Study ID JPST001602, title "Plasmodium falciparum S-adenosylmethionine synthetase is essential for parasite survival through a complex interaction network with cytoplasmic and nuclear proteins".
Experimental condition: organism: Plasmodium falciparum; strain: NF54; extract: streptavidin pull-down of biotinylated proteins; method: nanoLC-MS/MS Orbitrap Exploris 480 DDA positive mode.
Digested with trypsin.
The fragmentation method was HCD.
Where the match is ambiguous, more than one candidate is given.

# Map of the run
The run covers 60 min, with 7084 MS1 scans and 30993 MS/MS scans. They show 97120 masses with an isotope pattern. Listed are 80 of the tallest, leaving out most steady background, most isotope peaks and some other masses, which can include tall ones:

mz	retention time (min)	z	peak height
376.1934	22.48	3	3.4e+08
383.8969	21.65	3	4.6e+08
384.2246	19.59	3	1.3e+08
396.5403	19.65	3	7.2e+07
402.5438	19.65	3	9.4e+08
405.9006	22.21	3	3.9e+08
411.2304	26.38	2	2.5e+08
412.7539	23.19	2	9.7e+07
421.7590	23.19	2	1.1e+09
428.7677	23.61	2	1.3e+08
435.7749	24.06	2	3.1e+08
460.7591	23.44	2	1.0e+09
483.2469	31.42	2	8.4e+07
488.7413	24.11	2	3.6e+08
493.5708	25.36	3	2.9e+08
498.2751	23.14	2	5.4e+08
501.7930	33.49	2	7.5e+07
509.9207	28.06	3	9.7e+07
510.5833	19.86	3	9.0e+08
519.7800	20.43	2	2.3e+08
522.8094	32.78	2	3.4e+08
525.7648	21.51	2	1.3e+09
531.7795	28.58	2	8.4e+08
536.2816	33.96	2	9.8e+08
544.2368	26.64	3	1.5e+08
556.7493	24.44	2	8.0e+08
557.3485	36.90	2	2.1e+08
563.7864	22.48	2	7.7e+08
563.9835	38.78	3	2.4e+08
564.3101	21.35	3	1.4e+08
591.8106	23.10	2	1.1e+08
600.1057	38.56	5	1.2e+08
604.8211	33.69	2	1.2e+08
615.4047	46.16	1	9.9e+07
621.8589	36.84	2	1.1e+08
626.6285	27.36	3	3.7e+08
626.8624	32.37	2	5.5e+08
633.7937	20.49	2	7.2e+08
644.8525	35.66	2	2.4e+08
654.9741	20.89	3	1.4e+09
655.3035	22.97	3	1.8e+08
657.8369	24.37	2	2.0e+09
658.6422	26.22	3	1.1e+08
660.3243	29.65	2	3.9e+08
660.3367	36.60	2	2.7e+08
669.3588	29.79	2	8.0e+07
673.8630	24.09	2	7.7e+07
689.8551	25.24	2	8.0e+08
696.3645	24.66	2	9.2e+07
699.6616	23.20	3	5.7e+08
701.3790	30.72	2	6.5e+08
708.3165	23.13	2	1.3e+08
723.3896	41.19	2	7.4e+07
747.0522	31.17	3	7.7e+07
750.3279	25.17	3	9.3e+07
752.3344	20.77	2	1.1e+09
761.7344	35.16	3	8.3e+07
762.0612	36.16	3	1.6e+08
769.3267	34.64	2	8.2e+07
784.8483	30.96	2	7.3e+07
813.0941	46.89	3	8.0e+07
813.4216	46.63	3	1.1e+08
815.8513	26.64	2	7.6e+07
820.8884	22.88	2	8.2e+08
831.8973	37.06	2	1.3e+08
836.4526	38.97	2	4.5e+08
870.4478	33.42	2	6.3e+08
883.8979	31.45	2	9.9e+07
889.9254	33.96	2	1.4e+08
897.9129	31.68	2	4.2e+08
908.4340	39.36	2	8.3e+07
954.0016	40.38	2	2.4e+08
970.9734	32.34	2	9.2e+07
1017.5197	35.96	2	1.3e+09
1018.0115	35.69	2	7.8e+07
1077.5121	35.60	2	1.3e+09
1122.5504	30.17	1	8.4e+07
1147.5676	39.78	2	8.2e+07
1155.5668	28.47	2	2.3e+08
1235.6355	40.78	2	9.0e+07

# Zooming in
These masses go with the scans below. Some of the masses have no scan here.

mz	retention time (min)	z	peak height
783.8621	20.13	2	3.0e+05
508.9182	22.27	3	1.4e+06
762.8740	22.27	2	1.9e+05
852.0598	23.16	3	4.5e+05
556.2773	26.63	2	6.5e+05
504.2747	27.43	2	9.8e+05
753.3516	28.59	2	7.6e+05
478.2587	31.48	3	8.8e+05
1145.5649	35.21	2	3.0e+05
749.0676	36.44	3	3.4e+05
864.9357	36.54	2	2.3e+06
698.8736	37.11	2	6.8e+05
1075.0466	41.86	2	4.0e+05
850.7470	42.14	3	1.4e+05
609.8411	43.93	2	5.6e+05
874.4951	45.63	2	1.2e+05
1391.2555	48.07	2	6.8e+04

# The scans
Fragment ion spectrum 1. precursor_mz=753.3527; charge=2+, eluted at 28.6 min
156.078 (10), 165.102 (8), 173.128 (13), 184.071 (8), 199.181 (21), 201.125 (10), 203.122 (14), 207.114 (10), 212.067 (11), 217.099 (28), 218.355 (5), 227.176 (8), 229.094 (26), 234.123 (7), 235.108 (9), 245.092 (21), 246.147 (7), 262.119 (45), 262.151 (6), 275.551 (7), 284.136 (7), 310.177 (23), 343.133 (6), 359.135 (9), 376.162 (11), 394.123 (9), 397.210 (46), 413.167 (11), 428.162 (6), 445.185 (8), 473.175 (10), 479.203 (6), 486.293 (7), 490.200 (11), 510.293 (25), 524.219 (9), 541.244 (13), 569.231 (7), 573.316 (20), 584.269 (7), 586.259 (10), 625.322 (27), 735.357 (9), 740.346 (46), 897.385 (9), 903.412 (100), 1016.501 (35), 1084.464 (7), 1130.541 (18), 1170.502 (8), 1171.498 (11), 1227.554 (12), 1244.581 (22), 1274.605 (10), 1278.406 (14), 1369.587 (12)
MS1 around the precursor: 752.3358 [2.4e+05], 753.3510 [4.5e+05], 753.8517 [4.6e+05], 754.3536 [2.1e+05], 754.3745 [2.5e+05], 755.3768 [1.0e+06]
Rank 1: FNNNLYDDISYK
Confidence: 99%
What each peak is:
y2 310.177
y3 397.210
y4 510.293
y5 625.322
y6 740.346
y7 903.412
y8 1016.501
y9 1130.541
y10 1244.581
b2 262.119
b3 376.162
b4 490.200
y10-NH3 1227.554
b2-NH3 245.092
b3-NH3 359.135
b4-NH3 473.175
b5-NH3 586.259
a2 234.123
int IS-CO 173.128
int IS 201.125
int NN 229.094
int YDD 394.123

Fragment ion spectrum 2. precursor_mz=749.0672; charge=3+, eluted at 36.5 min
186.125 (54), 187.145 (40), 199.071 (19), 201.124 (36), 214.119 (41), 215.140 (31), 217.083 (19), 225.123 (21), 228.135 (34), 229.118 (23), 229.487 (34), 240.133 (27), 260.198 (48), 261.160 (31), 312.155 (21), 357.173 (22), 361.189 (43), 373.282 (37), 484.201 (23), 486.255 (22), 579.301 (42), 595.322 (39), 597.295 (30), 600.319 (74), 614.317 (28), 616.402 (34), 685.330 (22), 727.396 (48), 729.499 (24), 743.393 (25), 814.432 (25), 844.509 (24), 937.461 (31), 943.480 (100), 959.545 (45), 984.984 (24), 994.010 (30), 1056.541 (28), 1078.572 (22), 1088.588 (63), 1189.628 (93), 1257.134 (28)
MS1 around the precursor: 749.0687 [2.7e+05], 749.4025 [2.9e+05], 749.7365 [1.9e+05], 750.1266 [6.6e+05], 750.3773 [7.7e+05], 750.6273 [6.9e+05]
Rank 1: KEDIQLSELTEDDIKDILK
Confidence: 99%
What each peak is:
y2 260.198
y3 373.282
y3²⁺ 187.145
y5 616.402
y6 729.499
y7 844.509
y8 959.545
y9 1088.588
y10 1189.628
y10²⁺ 595.322
b4 486.255
b5 614.317
b6 727.396
b7 814.432
b8 943.480
b9 1056.541
b10²⁺ 579.301
b2-H2O 240.133
b5-NH3 597.295
b17-NH3²⁺ 984.984
prec-NH3³⁺ 743.393
int SE-H2O 199.071
int LS 201.124
int LT 215.140
int SE 217.083
int DI 229.118

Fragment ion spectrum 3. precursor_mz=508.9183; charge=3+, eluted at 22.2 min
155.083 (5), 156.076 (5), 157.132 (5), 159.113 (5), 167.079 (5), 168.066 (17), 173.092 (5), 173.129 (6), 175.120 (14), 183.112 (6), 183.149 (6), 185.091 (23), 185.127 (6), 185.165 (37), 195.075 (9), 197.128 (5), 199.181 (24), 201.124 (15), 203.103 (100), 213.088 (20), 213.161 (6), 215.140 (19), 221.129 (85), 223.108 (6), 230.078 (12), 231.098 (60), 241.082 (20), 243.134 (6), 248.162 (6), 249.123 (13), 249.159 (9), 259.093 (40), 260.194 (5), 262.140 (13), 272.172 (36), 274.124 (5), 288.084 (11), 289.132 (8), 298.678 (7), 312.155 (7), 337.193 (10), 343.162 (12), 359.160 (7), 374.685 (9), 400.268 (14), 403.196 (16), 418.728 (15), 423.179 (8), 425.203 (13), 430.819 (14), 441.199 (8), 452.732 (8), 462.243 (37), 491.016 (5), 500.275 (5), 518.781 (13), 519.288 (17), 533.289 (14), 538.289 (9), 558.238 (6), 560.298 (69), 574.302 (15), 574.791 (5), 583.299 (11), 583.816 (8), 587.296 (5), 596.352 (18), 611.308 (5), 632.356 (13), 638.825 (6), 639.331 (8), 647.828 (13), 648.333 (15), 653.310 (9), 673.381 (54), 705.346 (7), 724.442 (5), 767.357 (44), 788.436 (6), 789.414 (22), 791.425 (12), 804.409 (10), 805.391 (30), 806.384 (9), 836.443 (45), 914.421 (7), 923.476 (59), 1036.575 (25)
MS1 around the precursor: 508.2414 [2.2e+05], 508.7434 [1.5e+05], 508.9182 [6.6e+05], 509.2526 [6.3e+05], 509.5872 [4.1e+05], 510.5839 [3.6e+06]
Rank 1: TEEELSYIC(cam)KPR
Confidence: 99%
What each peak is:
y1 175.120
y2 272.172
y3 400.268
y4 560.298
y5 673.381
y5²⁺ 337.193
y6 836.443
y6²⁺ 418.728
y7 923.476
y7²⁺ 462.243
y8 1036.575
y8²⁺ 518.781
y9²⁺ 583.299
y10²⁺ 647.828
b2 231.098
y9-H2O²⁺ 574.302
y9-NH3²⁺ 574.791
y10-H2O²⁺ 638.825
b2-H2O 213.088
a2 203.103
int LS-CO 173.129
int LS-H2O 183.112
int LS 201.124
int EL-CO 215.140
int EE-H2O 241.082
int EL 243.134
int EE 259.093
int IC(cam) 274.124
int C(cam)K 289.132
y10-H2O²⁺ 13C 639.331
y10²⁺ 13C 648.333

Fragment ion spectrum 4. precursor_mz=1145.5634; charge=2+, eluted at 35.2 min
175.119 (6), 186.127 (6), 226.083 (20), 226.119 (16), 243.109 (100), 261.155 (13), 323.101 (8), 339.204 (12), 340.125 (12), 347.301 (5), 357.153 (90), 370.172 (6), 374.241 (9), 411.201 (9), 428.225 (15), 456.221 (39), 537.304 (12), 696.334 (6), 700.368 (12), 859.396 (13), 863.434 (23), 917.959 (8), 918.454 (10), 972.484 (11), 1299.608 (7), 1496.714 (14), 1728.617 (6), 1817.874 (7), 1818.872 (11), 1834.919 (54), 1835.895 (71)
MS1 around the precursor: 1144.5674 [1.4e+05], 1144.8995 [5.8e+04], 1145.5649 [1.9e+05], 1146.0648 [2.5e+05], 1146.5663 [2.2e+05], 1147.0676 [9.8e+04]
Rank 1: NQNVPQINNEYIYYYLNK
Confidence: 99%
What each peak is:
y2 261.155
y3 374.241
y4 537.304
y5 700.368
y6 863.434
y11 1496.714
y14 1834.919
y14²⁺ 917.959
b2 243.109
b3 357.153
b4 456.221
y14-NH3 1817.874
b2-NH3 226.083
b3-NH3 340.125
a4 428.225
int PQ 226.119
int PQI 339.204
int PQINNE 696.334
y14²⁺ 13C 918.454
y14-NH3 13C 1818.872

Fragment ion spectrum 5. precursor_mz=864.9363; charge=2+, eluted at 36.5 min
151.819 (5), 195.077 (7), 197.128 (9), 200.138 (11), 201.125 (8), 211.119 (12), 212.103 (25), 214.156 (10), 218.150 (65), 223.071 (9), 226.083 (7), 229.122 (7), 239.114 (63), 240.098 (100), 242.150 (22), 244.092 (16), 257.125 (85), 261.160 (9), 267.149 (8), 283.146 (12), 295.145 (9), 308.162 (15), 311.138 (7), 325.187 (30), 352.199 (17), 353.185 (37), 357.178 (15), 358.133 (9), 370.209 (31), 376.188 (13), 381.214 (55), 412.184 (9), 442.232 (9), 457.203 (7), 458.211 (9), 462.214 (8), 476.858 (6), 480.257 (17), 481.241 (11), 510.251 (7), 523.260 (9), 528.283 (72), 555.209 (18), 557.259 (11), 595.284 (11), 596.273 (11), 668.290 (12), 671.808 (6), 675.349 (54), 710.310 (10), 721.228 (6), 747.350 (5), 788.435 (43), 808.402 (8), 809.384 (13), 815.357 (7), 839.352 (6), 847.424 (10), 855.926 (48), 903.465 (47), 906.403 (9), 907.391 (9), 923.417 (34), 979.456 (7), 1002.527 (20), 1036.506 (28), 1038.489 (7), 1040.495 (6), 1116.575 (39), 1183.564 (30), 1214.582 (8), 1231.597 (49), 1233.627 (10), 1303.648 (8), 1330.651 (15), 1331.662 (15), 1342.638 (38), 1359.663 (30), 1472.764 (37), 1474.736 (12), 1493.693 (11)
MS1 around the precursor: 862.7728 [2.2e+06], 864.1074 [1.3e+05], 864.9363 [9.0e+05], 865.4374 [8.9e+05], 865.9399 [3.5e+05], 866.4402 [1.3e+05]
Rank 1: QQIQDNVDLFFYAK
Confidence: 99%
What each peak is:
y2 218.150
y3 381.214
y4 528.283
y5 675.349
y6 788.435
y7 903.465
y8 1002.527
y9 1116.575
y10 1231.597
y11 1359.663
y12 1472.764
b2 257.125
b3 370.209
y2-H2O 200.138
y2-NH3 201.125
y10-NH3 1214.582
y11-NH3 1342.638
b2-H2O 239.114
b2-NH3 240.098
b3-H2O 352.199
b3-NH3 353.185
b4-H2O 480.257
b4-NH3 481.241
b5-H2O 595.284
b5-NH3 596.273
b6-NH3 710.310
b7-H2O 808.402
b7-NH3 809.384
b8-H2O 923.417
b9-H2O 1036.506
b10-H2O 1183.564
b11-H2O 1330.651
b12-H2O 1493.693
prec-H2O²⁺ 855.926
int QI-CO 214.156
int QI 242.150
int QD 244.092
int LF 261.160
int FF-CO 267.149
int FY-CO 283.146
int FF 295.145
int FY 311.138
int IQD 357.178
int DLF 376.188
int NVDL 442.232
int QDNV 457.203
int FFY 458.211
int DLFF 523.260
b11-H2O 13C 1331.662

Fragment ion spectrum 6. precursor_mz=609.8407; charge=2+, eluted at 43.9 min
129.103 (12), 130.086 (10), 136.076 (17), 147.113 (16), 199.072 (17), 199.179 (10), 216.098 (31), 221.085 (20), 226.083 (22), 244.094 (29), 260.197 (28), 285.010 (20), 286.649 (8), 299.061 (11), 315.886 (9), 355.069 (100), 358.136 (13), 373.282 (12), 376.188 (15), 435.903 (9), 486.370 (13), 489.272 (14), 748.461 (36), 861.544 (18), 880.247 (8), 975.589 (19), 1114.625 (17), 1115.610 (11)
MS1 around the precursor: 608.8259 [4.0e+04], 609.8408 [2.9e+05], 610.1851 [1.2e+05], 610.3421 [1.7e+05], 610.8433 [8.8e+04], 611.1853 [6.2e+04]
Rank 1: NENIFDLILK
Confidence: 99%
What each peak is:
y1 147.113
y2 260.197
y3 373.282
y4 486.370
y6 748.461
y7 861.544
y8 975.589
b2 244.094
b3 358.136
y1-H2O 129.103
y1-NH3 130.086
b2-H2O 226.083
a2 216.098
int IFD 376.188
int IFDL 489.272

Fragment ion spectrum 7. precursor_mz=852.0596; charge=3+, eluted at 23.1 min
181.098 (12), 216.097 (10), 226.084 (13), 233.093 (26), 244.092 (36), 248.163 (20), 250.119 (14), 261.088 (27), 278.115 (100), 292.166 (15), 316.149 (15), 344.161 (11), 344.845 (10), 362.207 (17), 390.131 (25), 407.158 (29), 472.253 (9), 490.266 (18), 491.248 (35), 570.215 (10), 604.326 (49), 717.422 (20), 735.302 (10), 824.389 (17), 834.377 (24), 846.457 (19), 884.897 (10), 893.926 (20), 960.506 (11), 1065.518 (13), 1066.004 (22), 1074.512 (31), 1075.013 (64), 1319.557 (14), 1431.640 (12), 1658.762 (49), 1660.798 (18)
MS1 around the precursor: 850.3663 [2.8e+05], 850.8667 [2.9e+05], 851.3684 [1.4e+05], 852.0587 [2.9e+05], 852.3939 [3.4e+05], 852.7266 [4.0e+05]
Rank 1: YNEPTYKPNNDEENEIIENTK
Confidence: 99%
What each peak is:
y2 248.163
y3 362.207
y4 491.248
y5 604.326
y6 717.422
y7 846.457
y8 960.506
y14 1658.762
y15²⁺ 893.926
y18²⁺ 1074.512
b2 278.115
b3 407.158
y18-H2O²⁺ 1065.518
y18-NH3²⁺ 1066.004
b2-NH3 261.088
b3-NH3 390.131
b11-NH3 1319.557
a2 250.119
int NE-H2O 226.084
int NE 244.092
int YK 292.166
int PTYK 490.266
int PNNDE 570.215
y18²⁺ 13C 1075.013

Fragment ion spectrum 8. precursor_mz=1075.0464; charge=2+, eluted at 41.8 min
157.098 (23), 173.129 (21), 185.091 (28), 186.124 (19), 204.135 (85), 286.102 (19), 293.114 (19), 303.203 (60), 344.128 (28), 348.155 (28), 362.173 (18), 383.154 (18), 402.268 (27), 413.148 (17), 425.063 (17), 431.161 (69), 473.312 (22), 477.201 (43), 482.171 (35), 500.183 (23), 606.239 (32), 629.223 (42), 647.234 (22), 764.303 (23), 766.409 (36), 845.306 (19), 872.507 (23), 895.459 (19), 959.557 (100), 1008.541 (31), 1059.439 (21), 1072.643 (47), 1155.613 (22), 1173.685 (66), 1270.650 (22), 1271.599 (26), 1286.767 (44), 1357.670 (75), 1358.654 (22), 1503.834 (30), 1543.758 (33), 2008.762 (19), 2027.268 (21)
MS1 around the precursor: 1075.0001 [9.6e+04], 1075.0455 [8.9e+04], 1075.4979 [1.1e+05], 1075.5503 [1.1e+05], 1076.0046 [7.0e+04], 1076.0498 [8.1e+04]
Rank 1: unidentified

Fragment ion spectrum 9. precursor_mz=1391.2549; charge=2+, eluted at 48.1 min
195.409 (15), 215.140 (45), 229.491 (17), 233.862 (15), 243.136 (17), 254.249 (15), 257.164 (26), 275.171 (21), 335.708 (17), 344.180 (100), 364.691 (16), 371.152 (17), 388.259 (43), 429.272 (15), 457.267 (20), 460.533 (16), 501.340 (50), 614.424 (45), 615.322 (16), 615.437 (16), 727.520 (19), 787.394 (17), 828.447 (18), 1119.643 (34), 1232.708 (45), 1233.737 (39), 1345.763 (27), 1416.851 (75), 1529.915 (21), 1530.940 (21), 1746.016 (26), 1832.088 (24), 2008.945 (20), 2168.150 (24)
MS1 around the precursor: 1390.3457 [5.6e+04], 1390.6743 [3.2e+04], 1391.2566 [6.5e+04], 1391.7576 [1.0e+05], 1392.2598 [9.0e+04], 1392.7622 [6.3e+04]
Rank 1: TLEIASN(deam)GYSSQIAIIDNYIILLQK
Confidence: 75%
Other candidates: TLEIASNGYSSQ(deam)IAIIDNYIILLQK 10%
What each peak is, assuming the first:
y2 275.171
y3 388.259
y4 501.340
y5 614.424
y6 727.520
y9 1119.643
y10 1232.708
y12 1416.851
y13 1529.915
y16 1832.088
b2 215.140
b3 344.180
b4 457.267
b8 787.394
y2-H2O 257.164
a4 429.272
int LE 243.136

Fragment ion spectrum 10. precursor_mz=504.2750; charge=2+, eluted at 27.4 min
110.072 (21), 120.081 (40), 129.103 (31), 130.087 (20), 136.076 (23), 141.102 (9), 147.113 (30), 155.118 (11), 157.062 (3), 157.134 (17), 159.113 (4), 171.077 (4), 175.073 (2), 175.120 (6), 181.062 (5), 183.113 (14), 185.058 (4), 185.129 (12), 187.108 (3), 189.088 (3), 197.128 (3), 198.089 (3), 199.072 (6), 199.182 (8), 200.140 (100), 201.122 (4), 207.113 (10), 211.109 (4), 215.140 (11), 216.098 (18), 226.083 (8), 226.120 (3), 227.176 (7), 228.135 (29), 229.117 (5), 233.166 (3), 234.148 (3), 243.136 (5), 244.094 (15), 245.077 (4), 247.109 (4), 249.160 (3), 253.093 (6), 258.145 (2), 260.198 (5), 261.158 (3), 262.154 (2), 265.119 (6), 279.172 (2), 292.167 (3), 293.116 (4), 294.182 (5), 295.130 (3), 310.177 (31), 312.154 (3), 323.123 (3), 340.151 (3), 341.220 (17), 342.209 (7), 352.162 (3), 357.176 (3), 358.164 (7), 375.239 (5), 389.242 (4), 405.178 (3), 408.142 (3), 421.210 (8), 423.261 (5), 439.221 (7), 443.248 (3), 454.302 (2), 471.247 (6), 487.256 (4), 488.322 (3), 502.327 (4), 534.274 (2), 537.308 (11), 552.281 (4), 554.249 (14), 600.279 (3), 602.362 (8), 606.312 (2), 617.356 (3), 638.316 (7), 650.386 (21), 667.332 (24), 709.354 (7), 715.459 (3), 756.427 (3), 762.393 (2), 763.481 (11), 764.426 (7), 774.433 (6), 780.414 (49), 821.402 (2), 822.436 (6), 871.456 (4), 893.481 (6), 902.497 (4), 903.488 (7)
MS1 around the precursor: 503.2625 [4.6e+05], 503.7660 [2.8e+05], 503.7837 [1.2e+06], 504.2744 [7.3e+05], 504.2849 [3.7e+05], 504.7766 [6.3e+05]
Rank 1: NILLDEYK
Confidence: 99%
What each peak is:
y1 147.113
y2 310.177
y3 439.221
y4 554.249
y5 667.332
y6 780.414
b2 228.135
b3 341.220
b4 454.302
y1-H2O 129.103
y1-NH3 130.087
y2-H2O 292.167
y3-H2O 421.210
b2-NH3 211.109
a2 200.140
int IL-CO 199.182
int LD-CO 201.122
int IL 227.176
int LD 229.117
int DE 245.077
int EY-CO 265.119
int EY 293.116
int LDE-H2O 340.151
int LDE 358.164
int DEY 408.142
int LLDE 471.247
imm. Y 136.076

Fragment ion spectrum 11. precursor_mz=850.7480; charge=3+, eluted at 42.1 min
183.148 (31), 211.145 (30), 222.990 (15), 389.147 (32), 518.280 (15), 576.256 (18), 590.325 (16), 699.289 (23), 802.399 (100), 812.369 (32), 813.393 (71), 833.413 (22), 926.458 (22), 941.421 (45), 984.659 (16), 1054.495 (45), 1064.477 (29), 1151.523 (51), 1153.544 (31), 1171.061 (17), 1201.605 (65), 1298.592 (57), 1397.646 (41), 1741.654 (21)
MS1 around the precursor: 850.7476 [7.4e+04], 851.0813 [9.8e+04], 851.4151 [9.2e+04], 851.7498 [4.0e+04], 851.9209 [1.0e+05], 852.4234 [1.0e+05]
Rank 1: IPLDDEELEVVFSFDPDKDAEK
Confidence: 90%
What each peak is:
y5 590.325
y7 802.399
y9 1064.477
y10 1151.523
y10²⁺ 576.256
y11 1298.592
y12 1397.646
y14²⁺ 813.393
b2 211.145
b7 812.369
b9 1054.495
b10 1153.544
a2 183.148
int PLDDEE 699.289

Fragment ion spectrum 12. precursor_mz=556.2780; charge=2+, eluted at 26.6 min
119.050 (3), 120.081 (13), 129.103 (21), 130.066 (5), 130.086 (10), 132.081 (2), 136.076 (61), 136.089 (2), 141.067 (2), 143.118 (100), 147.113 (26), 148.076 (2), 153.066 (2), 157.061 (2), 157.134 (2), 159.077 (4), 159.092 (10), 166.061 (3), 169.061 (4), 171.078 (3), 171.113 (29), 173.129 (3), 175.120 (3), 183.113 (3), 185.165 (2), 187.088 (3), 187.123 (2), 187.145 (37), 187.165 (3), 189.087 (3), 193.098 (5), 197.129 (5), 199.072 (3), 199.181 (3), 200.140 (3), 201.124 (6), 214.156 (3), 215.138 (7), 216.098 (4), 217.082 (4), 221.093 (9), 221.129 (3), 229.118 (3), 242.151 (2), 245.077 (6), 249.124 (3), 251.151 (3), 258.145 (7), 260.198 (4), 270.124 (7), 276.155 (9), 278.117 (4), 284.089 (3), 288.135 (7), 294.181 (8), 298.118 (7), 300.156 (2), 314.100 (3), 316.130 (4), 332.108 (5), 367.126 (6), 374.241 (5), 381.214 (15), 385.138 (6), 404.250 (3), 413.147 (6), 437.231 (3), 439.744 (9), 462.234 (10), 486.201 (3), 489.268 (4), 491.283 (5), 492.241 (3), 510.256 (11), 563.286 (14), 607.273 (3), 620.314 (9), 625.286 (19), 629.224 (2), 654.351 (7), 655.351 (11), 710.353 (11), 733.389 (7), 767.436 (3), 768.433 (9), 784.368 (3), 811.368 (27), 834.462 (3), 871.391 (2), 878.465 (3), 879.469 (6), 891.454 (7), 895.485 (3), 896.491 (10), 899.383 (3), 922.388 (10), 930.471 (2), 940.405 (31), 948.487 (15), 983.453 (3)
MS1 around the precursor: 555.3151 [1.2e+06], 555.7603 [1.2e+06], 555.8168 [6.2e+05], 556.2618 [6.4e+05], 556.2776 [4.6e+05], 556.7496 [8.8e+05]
Rank 1: YGGTLMDNLK
Confidence: 99%
What each peak is:
y1 147.113
y2 260.198
y3 374.241
y4 489.268
y5 620.314
y6 733.389
y8 891.454
y9 948.487
b2 221.093
b3 278.117
b5 492.241
y1-H2O 129.103
y1-NH3 130.086
y8-H2O²⁺ 437.231
y9-H2O 930.471
a2 193.098
int GGT 216.098
imm. Y 136.076
Probable second peptide in the scan: TLQIYSGSLK, 2+, precursor 555.32. Ions: b2 215.138, y4 404.250, y5 491.283, y6 654.351, y7 767.436, y8 895.485

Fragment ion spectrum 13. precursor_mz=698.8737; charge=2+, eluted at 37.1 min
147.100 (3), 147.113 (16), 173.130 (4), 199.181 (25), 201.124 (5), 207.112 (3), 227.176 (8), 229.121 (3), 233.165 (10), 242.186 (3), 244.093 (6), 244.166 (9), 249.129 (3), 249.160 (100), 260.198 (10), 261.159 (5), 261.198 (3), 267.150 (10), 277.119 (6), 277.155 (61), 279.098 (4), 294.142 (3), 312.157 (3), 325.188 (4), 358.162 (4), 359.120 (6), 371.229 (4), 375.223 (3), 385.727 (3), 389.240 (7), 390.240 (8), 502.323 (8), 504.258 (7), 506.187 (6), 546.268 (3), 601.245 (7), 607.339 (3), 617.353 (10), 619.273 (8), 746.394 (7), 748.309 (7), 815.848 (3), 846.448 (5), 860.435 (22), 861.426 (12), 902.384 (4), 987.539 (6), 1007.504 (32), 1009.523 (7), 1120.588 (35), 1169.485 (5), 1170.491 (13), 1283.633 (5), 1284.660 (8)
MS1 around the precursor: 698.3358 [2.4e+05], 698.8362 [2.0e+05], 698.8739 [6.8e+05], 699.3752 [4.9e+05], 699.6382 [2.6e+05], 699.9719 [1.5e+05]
Rank 1: IYLFNEDIEIK
Confidence: 99%
What each peak is:
y1 147.113
y2 260.198
y3 389.240
y4 502.323
y5 617.353
y6 746.394
y7 860.435
y8 1007.504
y8²⁺ 504.258
y9 1120.588
b2 277.155
b3 390.240
y2-H2O 242.186
y3-H2O 371.229
a2 249.160
int DI-CO 201.124
int DI 229.121
int LF-CO 233.165
int NE 244.093
int LF 261.159
int EDI 358.162
int NED 359.120
int FNED 506.187

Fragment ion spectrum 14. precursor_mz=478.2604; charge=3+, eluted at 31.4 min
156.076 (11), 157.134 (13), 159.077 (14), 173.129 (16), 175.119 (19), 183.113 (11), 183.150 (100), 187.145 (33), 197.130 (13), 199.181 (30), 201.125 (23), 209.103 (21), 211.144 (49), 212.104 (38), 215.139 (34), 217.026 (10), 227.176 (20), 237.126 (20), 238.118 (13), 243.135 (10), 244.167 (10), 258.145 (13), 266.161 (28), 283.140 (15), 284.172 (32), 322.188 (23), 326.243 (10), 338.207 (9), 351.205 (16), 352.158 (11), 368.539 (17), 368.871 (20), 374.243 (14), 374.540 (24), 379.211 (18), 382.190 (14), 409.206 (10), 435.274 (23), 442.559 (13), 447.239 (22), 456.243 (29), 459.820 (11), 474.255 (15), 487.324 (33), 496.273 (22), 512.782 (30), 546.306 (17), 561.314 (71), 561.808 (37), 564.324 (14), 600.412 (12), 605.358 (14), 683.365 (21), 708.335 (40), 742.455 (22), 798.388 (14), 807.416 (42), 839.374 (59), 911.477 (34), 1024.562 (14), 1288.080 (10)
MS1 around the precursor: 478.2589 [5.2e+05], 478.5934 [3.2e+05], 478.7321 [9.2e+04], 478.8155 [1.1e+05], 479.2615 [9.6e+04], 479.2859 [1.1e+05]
Rank 1: (pyro)-QSLPIIDHVYHK
Confidence: 99%
What each peak is:
y2 284.172
y3 447.239
y4 546.306
y5 683.365
y6 798.388
y7 911.477
y7²⁺ 456.243
y8 1024.562
y8²⁺ 512.782
y9²⁺ 561.314
y9³⁺ 374.540
b4 409.206
y2-H2O 266.161

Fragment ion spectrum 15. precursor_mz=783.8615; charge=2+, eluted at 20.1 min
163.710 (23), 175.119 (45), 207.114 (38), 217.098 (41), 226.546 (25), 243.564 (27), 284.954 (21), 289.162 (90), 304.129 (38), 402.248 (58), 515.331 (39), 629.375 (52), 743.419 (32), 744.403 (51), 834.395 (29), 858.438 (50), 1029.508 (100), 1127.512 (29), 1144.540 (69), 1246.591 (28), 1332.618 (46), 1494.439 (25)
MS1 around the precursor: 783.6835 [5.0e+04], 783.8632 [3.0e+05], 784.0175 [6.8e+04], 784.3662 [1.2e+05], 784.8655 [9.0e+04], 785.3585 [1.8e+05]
Rank 1: FSSTDGNNN(deam)NIINR
Confidence: 60%
Other candidates: FSSTDGNN(deam)NNIINR 30%; FSSTDGNNNN(deam)IINR 10%
What each peak is, assuming the first:
y1 175.119
y2 289.162
y3 402.248
y4 515.331
y5 629.375
y6 744.403
y7 858.438
y9 1029.508
y10 1144.540
y12 1332.618
y10-NH3 1127.512
b2-H2O 217.098
b3-H2O 304.129
a2 207.114

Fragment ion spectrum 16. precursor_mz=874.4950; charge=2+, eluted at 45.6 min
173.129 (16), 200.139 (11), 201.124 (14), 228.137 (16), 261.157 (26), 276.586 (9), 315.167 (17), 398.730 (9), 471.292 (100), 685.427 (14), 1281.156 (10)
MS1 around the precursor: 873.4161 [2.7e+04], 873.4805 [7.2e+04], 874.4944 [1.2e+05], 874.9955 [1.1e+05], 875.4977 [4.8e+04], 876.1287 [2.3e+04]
Rank 1: SLNLNNFFLTIPLNK
Confidence: 90%
What each peak is:
y2 261.157
y4 471.292
y6 685.427
b2 201.124
b3 315.167
a2 173.129
int LN-CO 200.139
int LN 228.137

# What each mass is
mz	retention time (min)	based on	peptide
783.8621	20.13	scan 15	FSSTDGNNN(deam)NIINR (site uncertain)
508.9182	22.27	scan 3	TEEELSYIC(cam)KPR
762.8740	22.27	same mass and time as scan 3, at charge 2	TEEELSYIC(cam)KPR
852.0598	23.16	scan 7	YNEPTYKPNNDEENEIIENTK
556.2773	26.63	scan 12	YGGTLMDNLK
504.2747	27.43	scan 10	NILLDEYK
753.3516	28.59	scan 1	FNNNLYDDISYK
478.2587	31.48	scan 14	(pyro)-QSLPIIDHVYHK
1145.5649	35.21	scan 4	NQNVPQINNEYIYYYLNK
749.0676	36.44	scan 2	KEDIQLSELTEDDIKDILK
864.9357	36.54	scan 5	QQIQDNVDLFFYAK
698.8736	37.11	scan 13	IYLFNEDIEIK
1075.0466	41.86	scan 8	unassigned
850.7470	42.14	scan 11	IPLDDEELEVVFSFDPDKDAEK
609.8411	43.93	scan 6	NENIFDLILK
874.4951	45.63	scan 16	SLNLNNFFLTIPLNK
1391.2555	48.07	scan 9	TLEIASN(deam)GYSSQIAIIDNYIILLQK (uncertain)